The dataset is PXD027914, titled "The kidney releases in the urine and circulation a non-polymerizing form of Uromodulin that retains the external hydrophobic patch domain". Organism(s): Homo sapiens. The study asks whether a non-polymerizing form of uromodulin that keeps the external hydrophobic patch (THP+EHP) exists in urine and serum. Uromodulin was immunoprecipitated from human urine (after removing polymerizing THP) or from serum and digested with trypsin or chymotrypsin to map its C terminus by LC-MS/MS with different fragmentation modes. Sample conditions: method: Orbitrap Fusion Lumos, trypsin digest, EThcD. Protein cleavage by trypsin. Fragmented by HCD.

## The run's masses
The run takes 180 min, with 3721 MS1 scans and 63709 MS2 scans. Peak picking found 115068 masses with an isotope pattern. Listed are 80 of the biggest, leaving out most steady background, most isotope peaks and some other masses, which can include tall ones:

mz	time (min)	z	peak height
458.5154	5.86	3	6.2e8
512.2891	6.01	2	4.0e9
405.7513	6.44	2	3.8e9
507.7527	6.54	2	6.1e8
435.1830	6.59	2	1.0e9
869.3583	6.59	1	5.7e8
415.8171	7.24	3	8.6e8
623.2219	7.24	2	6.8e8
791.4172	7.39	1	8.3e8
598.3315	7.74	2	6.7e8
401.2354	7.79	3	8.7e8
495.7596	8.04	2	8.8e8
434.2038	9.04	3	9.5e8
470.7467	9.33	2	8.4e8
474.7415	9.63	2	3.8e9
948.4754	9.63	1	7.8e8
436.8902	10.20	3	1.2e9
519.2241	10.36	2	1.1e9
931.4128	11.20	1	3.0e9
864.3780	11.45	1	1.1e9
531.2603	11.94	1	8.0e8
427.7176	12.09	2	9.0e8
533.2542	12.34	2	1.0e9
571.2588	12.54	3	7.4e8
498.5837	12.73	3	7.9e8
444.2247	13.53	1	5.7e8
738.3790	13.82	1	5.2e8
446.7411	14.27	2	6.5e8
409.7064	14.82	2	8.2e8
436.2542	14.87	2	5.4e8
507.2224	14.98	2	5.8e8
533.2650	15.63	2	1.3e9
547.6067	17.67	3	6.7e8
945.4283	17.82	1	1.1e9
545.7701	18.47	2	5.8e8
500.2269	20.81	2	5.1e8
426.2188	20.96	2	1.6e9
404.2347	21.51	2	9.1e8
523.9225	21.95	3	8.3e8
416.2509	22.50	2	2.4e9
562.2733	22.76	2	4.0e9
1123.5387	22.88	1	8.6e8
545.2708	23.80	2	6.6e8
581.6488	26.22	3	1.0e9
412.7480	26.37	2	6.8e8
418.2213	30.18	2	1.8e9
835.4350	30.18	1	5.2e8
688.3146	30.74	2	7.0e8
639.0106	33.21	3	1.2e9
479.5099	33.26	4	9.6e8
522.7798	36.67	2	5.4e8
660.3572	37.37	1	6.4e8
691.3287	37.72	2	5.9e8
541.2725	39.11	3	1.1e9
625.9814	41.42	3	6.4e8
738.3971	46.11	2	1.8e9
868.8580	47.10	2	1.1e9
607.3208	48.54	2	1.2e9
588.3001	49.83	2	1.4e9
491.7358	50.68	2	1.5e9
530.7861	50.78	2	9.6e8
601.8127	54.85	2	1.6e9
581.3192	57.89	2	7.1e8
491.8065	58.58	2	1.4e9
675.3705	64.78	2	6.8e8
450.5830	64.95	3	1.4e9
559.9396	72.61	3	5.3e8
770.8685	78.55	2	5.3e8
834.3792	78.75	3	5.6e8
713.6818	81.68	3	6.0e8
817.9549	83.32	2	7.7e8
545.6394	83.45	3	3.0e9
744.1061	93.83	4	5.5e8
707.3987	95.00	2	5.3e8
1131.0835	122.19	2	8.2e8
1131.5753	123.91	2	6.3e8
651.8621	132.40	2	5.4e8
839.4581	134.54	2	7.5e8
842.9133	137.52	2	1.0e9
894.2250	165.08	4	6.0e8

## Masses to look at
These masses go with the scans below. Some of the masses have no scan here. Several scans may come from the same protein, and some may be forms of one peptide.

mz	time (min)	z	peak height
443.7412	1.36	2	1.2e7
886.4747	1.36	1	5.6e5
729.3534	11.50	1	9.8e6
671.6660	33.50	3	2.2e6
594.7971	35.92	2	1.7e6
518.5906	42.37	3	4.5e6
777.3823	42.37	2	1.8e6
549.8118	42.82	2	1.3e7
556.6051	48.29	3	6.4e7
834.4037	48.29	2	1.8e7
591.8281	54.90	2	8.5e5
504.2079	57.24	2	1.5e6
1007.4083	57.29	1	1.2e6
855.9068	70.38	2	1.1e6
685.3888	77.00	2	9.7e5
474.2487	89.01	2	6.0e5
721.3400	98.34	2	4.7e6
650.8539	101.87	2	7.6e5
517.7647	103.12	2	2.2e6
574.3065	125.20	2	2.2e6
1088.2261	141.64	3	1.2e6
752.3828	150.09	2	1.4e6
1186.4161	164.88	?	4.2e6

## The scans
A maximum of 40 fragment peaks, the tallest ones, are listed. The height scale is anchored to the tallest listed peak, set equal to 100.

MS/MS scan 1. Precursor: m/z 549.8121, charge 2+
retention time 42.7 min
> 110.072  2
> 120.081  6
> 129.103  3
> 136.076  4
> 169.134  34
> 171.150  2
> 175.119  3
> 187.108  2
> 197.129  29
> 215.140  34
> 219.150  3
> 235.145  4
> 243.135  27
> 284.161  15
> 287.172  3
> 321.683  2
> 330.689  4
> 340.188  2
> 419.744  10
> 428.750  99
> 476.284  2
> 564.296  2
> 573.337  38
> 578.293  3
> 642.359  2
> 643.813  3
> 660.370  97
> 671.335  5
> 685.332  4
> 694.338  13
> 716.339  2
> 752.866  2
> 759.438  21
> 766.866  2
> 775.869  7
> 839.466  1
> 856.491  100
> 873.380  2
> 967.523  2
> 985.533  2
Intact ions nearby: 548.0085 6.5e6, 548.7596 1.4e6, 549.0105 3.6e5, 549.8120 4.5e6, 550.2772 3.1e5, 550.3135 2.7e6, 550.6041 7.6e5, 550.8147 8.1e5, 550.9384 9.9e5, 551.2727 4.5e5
Interpreted peaks:
169.13 → int(PV-CO)
175.12 → y1
187.11 → int(VS)
197.13 → int(PV)
215.14 → a2
243.14 → b2
284.16 → int(PVS)
287.17 → y5++
321.68 → y6-H2O++
330.69 → y6++
340.19 → b3
419.74 → y8-H2O++
428.75 → y8++
476.28 → y4
573.34 → y5
642.36 → y6-H2O
660.37 → y6
759.44 → y7
839.47 → y8-NH3
856.49 → y8
967.52 → y9-H2O
985.53 → y9
Matches:
1) IEPVSPTSLR [99%]
Protein: Vasorin (VASN, Q6EMK4)

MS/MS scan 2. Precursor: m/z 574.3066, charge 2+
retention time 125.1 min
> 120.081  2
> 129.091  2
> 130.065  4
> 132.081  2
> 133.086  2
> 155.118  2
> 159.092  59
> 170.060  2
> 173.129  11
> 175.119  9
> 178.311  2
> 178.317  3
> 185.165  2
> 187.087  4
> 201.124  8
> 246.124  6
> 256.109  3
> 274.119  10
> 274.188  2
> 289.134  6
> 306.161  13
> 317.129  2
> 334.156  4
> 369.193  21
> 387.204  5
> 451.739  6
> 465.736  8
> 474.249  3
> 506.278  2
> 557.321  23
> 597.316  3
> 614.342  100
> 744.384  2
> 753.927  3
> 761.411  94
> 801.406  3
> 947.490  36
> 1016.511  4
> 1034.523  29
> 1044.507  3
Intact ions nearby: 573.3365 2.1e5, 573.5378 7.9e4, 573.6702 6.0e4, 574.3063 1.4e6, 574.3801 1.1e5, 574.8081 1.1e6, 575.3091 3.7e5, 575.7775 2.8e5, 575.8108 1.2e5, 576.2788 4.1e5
Interpreted peaks:
120.08 → immonium F
159.09 → immonium W
173.13 → a2
175.12 → y1
201.12 → b2
246.12 → int(SW-CO)
256.11 → int(SW-H2O)
274.12 → int(SW)
274.19 → y2
306.16 → int(WF-CO)
334.16 → int(WF)
369.19 → b3-H2O
387.20 → b3
465.74 → y7-NH3++
474.25 → y7++
557.32 → y4
597.32 → y5-NH3
614.34 → y5
744.38 → y6-NH3
761.41 → y6
947.49 → y7
1016.51 → y8-H2O
1034.52 → y8
Matches:
1) LSWFGPWVR [99%]
Protein: Vasorin (VASN, Q6EMK4)

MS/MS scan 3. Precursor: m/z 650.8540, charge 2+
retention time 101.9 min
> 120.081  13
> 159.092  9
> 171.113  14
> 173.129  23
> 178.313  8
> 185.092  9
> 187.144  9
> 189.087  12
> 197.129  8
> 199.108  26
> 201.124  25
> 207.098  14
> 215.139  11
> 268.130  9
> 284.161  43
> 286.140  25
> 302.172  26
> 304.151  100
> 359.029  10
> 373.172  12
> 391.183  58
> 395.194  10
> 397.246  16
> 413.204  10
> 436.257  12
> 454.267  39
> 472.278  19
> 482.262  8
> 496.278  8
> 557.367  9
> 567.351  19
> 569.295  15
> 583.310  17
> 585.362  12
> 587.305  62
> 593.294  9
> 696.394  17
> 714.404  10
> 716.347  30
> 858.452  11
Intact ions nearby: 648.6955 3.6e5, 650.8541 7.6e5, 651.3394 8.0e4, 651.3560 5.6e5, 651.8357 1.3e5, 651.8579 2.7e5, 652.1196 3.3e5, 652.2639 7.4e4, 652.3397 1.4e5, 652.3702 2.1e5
Interpreted peaks:
171.11 → int(LG)
173.13 → a2
185.09 → int(SP)
187.14 → int(LT-CO)
189.09 → y2-H2O
197.13 → int(PV)
199.11 → int(PT)
201.12 → b2
207.10 → y2
215.14 → int(LT)
284.16 → b3-H2O
286.14 → y3-H2O
302.17 → b3
304.15 → y3
373.17 → y4-H2O
391.18 → y4
397.25 → b4-H2O
413.20 → int(EPVS)
454.27 → b5-H2O
472.28 → b5
482.26 → int(PVSPT)
557.37 → a6
567.35 → b6-H2O
569.30 → y6-H2O
585.36 → b6
587.31 → y6
696.39 → b7-H2O
714.40 → b7
716.35 → y7
Matches:
1) SLTLGIEPVSPTS [99%]
Protein: Vasorin (VASN, Q6EMK4)

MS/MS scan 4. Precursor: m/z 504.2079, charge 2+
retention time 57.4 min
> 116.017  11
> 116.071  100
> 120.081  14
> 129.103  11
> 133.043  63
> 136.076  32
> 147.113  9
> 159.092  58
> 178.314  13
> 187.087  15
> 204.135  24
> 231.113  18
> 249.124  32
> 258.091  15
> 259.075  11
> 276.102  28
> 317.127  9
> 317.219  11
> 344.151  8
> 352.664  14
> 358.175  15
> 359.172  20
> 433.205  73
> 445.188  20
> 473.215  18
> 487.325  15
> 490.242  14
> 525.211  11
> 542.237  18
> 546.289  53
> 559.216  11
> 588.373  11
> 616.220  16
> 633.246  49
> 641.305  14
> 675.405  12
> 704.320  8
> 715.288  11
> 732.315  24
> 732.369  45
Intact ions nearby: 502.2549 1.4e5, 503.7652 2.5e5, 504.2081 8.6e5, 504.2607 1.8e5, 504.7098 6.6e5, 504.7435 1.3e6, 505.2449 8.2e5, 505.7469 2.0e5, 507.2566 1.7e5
Interpreted peaks:
116.07 → y1
120.08 → immonium F
133.04 → immonium C(cam)
258.09 → y2-H2O
276.10 → y2
359.17 → b3
473.22 → b4
616.22 → b5-NH3
633.25 → b5
704.32 → a6
715.29 → b6-NH3
732.32 → b6
Matches:
1) NPFNC(+57.02)VC(+57.02)P [99%]
Protein: Vasorin (VASN, Q6EMK4)

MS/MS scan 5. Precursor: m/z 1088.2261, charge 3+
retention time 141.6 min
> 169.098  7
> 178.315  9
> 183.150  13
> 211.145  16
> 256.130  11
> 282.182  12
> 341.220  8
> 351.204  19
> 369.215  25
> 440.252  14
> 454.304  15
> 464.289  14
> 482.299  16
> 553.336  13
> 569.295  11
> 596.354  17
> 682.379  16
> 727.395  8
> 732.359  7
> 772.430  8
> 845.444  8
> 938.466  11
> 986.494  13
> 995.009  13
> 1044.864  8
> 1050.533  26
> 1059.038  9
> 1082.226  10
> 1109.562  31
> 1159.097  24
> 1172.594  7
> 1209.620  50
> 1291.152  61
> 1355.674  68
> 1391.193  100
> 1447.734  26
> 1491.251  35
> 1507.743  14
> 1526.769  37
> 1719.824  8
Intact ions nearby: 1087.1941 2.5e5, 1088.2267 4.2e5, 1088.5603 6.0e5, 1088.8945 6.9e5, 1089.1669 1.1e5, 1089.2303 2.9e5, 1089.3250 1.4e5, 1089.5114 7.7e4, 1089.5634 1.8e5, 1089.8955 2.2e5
Interpreted peaks:
169.10 → int(PA)
183.15 → a2
211.15 → b2
256.13 → int(PAS)
282.18 → b3
341.22 → a4
351.20 → b4-H2O
369.22 → b4
440.25 → int(PASLA)
454.30 → a5
464.29 → b5-H2O
482.30 → b5
553.34 → b6
569.30 → int(PASLAE)
596.35 → y6
682.38 → b7
727.40 → y7
772.43 → b14++
845.44 → b8
938.47 → y17++
986.49 → y9
995.01 → y18++
1050.53 → y19-NH3++
1059.04 → y19++
1082.23 → parent-H2O+++
1109.56 → y20++
1159.10 → y21++
1172.59 → y11
1209.62 → y22++
1291.15 → y23++
1355.67 → y24++
1391.19 → y25++
1447.73 → y26++
1491.25 → y27++
1507.74 → y14
1526.77 → y28++
1719.82 → y16
Matches:
1) LPASLAEYTVTQLRPN(+0.98)ATYSVC(+57.02)VMPLGPGR [95%]
Protein: Vasorin (VASN, Q6EMK4)

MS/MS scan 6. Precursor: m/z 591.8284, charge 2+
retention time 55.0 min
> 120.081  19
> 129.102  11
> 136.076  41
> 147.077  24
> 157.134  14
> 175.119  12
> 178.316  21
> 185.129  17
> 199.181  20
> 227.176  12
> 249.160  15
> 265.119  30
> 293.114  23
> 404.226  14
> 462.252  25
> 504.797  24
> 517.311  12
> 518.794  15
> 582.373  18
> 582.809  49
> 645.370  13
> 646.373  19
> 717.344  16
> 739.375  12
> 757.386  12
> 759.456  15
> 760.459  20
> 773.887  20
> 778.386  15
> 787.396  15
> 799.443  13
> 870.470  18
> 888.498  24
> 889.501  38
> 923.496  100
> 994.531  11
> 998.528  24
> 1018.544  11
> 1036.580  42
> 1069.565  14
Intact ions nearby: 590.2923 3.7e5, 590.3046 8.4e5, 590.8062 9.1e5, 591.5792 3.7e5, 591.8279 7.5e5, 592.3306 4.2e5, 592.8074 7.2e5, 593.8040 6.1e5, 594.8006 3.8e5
Interpreted peaks:
147.08 → y2
157.13 → a2
185.13 → b2
462.25 → b8++
518.79 → b9++
582.37 → b5
739.38 → y7-H2O
757.39 → y7
870.47 → y8
923.50 → b8
998.53 → y9
1036.58 → b9
1069.57 → y10
Matches:
1) IAQLRPEDLAG [99%]
Protein: Vasorin (VASN, Q6EMK4)

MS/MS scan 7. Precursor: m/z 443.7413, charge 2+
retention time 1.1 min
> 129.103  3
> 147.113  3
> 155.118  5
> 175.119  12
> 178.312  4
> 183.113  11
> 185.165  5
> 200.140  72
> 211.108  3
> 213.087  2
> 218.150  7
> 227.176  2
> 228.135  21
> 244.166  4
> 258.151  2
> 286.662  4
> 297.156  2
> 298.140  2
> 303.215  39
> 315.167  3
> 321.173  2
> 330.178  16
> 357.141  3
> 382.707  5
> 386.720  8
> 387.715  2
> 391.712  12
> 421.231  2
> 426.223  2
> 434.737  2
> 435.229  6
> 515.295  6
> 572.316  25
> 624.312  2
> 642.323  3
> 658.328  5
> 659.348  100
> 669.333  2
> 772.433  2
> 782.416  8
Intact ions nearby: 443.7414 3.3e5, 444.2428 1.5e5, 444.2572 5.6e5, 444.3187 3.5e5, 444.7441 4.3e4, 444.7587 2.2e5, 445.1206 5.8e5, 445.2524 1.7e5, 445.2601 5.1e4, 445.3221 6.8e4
Interpreted peaks:
175.12 → y1
200.14 → a2
211.11 → b2-NH3
213.09 → int(PD)
228.14 → b2
258.15 → y4++
286.66 → y5++
297.16 → b3-H2O
298.14 → b3-NH3
303.22 → y2
315.17 → b3
321.17 → y6-H2O++
330.18 → y6++
357.14 → int(SGPD)
386.72 → y7++
434.74 → parent-H2O++
435.23 → parent-NH3++
515.30 → y4
572.32 → y5
642.32 → y6-NH3
659.35 → y6
772.43 → y7
Matches:
1) NLSGPDKR [99%]
Protein: Vasorin (VASN, Q6EMK4)

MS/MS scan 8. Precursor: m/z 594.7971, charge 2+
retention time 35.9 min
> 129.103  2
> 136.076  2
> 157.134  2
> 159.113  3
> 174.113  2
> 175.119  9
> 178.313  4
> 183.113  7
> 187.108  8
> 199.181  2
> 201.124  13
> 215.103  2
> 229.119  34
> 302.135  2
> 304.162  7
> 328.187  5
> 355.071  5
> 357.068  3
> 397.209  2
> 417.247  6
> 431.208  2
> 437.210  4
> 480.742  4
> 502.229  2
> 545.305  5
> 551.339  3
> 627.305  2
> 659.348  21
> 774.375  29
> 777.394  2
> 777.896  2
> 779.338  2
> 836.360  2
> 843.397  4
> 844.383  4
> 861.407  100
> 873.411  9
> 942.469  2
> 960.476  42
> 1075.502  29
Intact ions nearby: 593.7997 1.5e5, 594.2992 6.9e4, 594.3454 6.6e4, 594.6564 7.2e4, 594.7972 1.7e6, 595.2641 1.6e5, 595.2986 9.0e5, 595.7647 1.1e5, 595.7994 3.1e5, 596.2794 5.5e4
Interpreted peaks:
159.11 → int(VS-CO)
175.12 → y1
187.11 → int(VS)
201.12 → a2
215.10 → int(DV)
229.12 → b2
302.14 → int(DVS)
304.16 → y2
328.19 → b3
397.21 → b4-H2O
417.25 → y3
431.21 → y7++
480.74 → y8++
545.31 → y4
659.35 → y5
774.38 → y6
843.40 → y7-H2O
844.38 → y7-NH3
861.41 → y7
942.47 → y8-H2O
960.48 → y8
1075.50 → y9
Matches:
1) LDVSDNQLER [99%]
Protein: Vasorin (VASN, Q6EMK4)

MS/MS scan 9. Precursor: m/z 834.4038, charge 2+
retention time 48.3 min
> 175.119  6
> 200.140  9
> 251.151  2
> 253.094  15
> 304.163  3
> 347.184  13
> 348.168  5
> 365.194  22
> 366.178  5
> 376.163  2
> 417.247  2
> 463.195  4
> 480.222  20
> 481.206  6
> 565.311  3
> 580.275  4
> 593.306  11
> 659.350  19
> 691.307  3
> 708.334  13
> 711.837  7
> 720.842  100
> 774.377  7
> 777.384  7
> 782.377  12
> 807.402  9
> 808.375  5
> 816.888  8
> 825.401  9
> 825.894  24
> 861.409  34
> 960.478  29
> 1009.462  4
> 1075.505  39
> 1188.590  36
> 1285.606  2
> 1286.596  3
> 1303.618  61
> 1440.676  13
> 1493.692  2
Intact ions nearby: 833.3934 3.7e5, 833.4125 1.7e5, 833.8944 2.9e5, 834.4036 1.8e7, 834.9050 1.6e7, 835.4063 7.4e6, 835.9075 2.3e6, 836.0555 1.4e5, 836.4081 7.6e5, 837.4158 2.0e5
Relative to scan 8, the neutral mass is about 479.21 Da heavier. Shared peaks include scan 8's y1, y2, y3, y5, y6, y7, y8 and y9. Shifted by that mass: that scan's b2 to 708.33 (b6 here), b3 to 807.40 (b7 here).
Interpreted peaks:
175.12 → y1
200.14 → a2
251.15 → int(LH)
253.09 → int(HD)
304.16 → y2
347.18 → b3-H2O
348.17 → b3-NH3
365.19 → b3
366.18 → int(LHD)
417.25 → y3
463.20 → b4-NH3
480.22 → b4
481.21 → int(HDLD)
565.31 → a5
593.31 → b5
659.35 → y5
691.31 → b6-NH3
708.33 → b6
711.84 → y12-H2O++
720.84 → y12++
774.38 → y6
777.38 → y13++
807.40 → b7
825.40 → parent-H2O++
825.89 → parent-NH3++
861.41 → y7
960.48 → y8
1009.46 → b9
1075.51 → y9
1188.59 → y10
1285.61 → y11-H2O
1286.60 → y11-NH3
1303.62 → y11
1440.68 → y12
1493.69 → b13
Matches:
1) NLHDLDVSDNQLER [99%]
Protein: Vasorin (VASN, Q6EMK4)

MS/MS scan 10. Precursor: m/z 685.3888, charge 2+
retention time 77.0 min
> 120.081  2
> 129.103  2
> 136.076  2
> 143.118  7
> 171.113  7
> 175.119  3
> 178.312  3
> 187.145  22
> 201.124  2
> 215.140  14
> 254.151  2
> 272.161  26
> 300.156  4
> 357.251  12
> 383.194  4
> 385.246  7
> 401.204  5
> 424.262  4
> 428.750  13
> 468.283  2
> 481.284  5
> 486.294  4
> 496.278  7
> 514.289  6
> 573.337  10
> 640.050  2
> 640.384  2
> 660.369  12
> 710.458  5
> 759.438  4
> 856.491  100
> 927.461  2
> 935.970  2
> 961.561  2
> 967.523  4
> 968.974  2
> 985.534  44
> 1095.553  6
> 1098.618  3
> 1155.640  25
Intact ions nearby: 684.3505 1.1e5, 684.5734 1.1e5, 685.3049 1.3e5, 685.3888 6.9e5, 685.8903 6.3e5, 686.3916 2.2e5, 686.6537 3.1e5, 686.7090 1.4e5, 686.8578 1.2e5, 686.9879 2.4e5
Relative to scan 1, the neutral mass is about 271.15 Da heavier. The peaks in common include scan 1's y1, y5, y6, y7, y8, y8++ and y9. Shifted by that mass: that scan's b2 to 514.29 (b5 here).
Interpreted peaks:
143.12 → int(LG-CO)
171.11 → int(LG)
175.12 → y1
187.15 → a2
201.12 → int(SL)
215.14 → b2
254.15 → b3-H2O
272.16 → b3
300.16 → int(GIE)
357.25 → a4
385.25 → b4
428.75 → y8++
486.29 → a5
496.28 → b5-H2O
514.29 → b5
573.34 → y5
660.37 → y6
759.44 → y7
856.49 → y8
967.52 → y9-H2O
985.53 → y9
1098.62 → y10
1155.64 → y11
Matches:
1) TLGIEPVSPTSLR [99%]
Protein: Vasorin (VASN, Q6EMK4)

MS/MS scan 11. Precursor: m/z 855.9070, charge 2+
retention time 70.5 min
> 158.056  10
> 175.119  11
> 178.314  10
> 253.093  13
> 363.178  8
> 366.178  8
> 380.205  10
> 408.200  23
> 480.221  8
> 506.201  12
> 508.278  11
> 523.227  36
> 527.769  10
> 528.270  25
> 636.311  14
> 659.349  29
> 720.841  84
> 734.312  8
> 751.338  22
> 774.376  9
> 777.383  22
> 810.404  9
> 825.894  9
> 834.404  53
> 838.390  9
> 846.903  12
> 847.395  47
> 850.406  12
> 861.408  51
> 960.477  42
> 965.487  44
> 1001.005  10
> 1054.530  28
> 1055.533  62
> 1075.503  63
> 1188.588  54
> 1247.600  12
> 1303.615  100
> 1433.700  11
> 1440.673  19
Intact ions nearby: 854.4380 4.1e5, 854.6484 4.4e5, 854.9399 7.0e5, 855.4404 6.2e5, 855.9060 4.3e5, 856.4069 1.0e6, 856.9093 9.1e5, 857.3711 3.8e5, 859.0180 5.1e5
Compared with scan 9, the neutral mass is about 43.01 Da heavier. Recurring here: that scan's y7, y8, y9, y10, y11, y12, y12++ and y13++. Moved by the same mass: scan 9's b3 to 408.20, b4 to 523.23, b5 to 636.31, b6 to 751.34, b7 to 850.41.
Interpreted peaks:
158.06 → b1
175.12 → y1
253.09 → int(HD)
366.18 → int(LHD)
380.21 → a3
408.20 → b3
506.20 → b4-NH3
523.23 → b4
636.31 → b5
659.35 → y5
720.84 → y12++
734.31 → b6-NH3
751.34 → b6
774.38 → y6
777.38 → y13++
846.90 → parent-H2O++
847.40 → parent-NH3++
850.41 → b7
861.41 → y7
960.48 → y8
1075.50 → y9
1188.59 → y10
1303.62 → y11
1440.67 → y12
Matches:
1) (+43.01)-NLHDLDVSDNQLER [85%]
Protein: Vasorin (VASN, Q6EMK4)

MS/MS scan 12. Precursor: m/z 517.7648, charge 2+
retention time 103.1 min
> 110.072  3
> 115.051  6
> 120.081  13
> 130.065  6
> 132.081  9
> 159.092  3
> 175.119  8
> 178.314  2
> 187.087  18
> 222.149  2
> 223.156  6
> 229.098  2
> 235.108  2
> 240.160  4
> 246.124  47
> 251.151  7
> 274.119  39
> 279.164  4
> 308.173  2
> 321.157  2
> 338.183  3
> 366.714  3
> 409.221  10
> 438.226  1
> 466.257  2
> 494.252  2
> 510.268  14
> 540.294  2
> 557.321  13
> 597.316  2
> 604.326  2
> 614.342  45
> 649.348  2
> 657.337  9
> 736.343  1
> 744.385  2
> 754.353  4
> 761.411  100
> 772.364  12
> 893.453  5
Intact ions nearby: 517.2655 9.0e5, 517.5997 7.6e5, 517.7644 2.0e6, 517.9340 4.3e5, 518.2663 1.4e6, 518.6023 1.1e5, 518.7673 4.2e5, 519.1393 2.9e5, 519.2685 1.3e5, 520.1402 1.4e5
Relative to scan 2, the neutral mass is about 113.08 Da lighter. Shared peaks include scan 2's y1, y4, y5 and y6. Moved by the same mass: scan 2's b3 to 274.12 (b2 here).
Interpreted peaks:
120.08 → immonium F
159.09 → immonium W
175.12 → y1
246.12 → a2
274.12 → b2
279.16 → y4++
540.29 → y4-NH3
557.32 → y4
597.32 → y5-NH3
614.34 → y5
744.39 → y6-NH3
761.41 → y6
Matches:
1) SWFGPWVR [98%]
Protein: Vasorin (VASN, Q6EMK4)

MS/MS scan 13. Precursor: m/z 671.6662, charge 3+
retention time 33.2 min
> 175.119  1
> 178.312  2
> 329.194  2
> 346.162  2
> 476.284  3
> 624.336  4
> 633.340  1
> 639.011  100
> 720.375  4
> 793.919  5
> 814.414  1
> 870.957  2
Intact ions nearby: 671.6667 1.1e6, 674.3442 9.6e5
Interpreted peaks: no ion series assigned
Matches: not identified

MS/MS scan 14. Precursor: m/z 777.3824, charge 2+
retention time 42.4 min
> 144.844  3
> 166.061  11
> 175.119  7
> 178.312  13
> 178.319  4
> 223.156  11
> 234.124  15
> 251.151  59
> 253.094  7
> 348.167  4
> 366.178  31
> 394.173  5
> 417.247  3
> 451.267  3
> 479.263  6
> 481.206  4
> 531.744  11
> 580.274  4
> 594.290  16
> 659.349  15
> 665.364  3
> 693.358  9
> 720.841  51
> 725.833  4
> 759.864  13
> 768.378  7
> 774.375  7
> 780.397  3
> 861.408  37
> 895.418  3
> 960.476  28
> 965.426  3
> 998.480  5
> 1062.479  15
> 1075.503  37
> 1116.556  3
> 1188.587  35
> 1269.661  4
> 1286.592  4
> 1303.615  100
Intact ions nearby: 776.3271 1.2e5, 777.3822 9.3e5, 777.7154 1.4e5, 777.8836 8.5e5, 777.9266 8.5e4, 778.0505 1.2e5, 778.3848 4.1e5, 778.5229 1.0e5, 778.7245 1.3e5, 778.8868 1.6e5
Against scan 9, this peptide measures about 114.04 Da lighter. Recurring here: scan 9's y5, y6, y7, y8, y9, y10, y11 and y12++. Moved by the same mass: that scan's b3 to 251.15 (b2 here), b4 to 366.18 (b3 here), b5 to 479.26 (b4 here), b6 to 594.29 (b5 here), b7 to 693.36 (b6 here).
Interpreted peaks:
175.12 → y1
223.16 → a2
251.15 → b2
253.09 → int(HD)
348.17 → b3-H2O
366.18 → b3
417.25 → y3
451.27 → a4
479.26 → b4
481.21 → int(HDLD)
594.29 → b5
659.35 → y5
665.36 → a6
693.36 → b6
720.84 → y12++
768.38 → parent-H2O++
774.38 → y6
780.40 → b7
861.41 → y7
895.42 → b8
960.48 → y8
1075.50 → y9
1188.59 → y10
1286.59 → y11-NH3
1303.62 → y11
Matches:
1) LHDLDVSDNQLER [99%]
Protein: Vasorin (VASN, Q6EMK4)

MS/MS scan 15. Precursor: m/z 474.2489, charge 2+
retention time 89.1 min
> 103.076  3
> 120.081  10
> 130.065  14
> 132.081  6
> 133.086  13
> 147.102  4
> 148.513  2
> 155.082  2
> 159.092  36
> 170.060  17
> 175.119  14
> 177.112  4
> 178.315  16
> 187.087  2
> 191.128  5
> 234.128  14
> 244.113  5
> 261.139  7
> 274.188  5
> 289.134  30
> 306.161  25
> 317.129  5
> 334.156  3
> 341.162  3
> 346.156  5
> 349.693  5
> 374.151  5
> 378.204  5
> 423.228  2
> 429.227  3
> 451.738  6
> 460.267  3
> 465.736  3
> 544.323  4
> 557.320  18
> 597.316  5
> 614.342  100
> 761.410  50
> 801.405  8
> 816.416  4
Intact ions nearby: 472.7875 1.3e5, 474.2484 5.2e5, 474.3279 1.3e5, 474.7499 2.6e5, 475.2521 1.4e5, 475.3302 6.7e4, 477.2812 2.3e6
Against scan 12, the neutral mass is about 87.03 Da lighter. Recurring here: scan 12's y1, y4, y5 and y6.
Interpreted peaks:
120.08 → immonium F
155.08 → int(GP)
159.09 → immonium W
175.12 → y1
274.19 → y2
306.16 → a2
334.16 → b2
341.16 → int(GPW)
460.27 → y3
465.74 → parent-NH3++
557.32 → y4
597.32 → y5-NH3
614.34 → y5
761.41 → y6
Matches:
1) WFGPWVR [99%]
Protein: Vasorin (VASN, Q6EMK4)

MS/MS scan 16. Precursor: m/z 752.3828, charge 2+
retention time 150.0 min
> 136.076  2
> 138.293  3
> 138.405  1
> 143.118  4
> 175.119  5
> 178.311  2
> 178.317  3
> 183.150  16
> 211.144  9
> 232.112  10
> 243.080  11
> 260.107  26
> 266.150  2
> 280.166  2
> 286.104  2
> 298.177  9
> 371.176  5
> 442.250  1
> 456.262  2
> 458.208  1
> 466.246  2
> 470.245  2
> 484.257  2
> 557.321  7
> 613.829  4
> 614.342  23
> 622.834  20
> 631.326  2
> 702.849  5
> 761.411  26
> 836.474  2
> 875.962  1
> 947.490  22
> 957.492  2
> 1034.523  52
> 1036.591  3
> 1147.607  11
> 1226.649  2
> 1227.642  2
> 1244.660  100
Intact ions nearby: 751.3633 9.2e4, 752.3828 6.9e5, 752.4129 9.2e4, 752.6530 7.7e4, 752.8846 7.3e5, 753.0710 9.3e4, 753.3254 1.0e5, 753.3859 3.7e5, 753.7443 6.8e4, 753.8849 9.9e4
Relative to scan 2, the neutral mass is about 356.15 Da heavier. Recurring here: that scan's y1, y4, y5, y6, y7 and y8.
Interpreted peaks:
175.12 → y1
183.15 → int(PL-CO)
211.14 → int(PL)
232.11 → a2
260.11 → b2
280.17 → int(PLS-H2O)
298.18 → int(PLS)
371.18 → int(C(+57.02)PL)
442.25 → a4
458.21 → int(C(+57.02)PLS)
470.25 → b4
484.26 → int(PLSW)
557.32 → y4
613.83 → y10-H2O++
614.34 → y5
622.83 → y10++
631.33 → int(PLSWF)
702.85 → y11++
761.41 → y6
947.49 → y7
1034.52 → y8
1147.61 → y9
1226.65 → y10-H2O
1227.64 → y10-NH3
1244.66 → y10
Matches:
1) VC(+57.02)PLSWFGPWVR [99%]
Protein: Vasorin (VASN, Q6EMK4)

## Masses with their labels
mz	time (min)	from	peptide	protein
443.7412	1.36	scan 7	NLSGPDKR	VASN
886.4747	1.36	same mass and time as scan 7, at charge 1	NLSGPDKR	VASN
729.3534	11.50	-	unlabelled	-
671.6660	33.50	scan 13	unlabelled	-
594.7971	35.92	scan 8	LDVSDNQLER	VASN
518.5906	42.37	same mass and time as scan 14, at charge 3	LHDLDVSDNQLER	VASN
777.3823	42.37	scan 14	LHDLDVSDNQLER	VASN
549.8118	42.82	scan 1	IEPVSPTSLR	VASN
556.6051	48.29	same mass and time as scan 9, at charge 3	NLHDLDVSDNQLER	VASN
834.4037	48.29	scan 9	NLHDLDVSDNQLER	VASN
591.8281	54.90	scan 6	IAQLRPEDLAG	VASN
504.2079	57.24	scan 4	NPFNC(+57.02)VC(+57.02)P	VASN
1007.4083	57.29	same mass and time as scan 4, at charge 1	NPFNC(+57.02)VC(+57.02)P	VASN
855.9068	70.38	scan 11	(+43.01)-NLHDLDVSDNQLER	VASN
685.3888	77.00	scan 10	TLGIEPVSPTSLR	VASN
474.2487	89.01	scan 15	WFGPWVR	VASN
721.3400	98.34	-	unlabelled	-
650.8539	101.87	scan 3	SLTLGIEPVSPTS	VASN
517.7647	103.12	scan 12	SWFGPWVR	VASN
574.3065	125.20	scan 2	LSWFGPWVR	VASN
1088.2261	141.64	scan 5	LPASLAEYTVTQLRPN(+0.98)ATYSVC(+57.02)VMPLGPGR	VASN
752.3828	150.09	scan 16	VC(+57.02)PLSWFGPWVR	VASN
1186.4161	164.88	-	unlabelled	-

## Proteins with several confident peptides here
- Scans 1, 2, 3, 4, 5, 6, 7, 8, 9, 10, 11, 12, 14, 15 and 16: 14 peptides of Vasorin (VASN, Q6EMK4). These scans cover residues 217-230, 252-262, 298-314, 463-477, 500-507 and 513-542 of its 673 residues.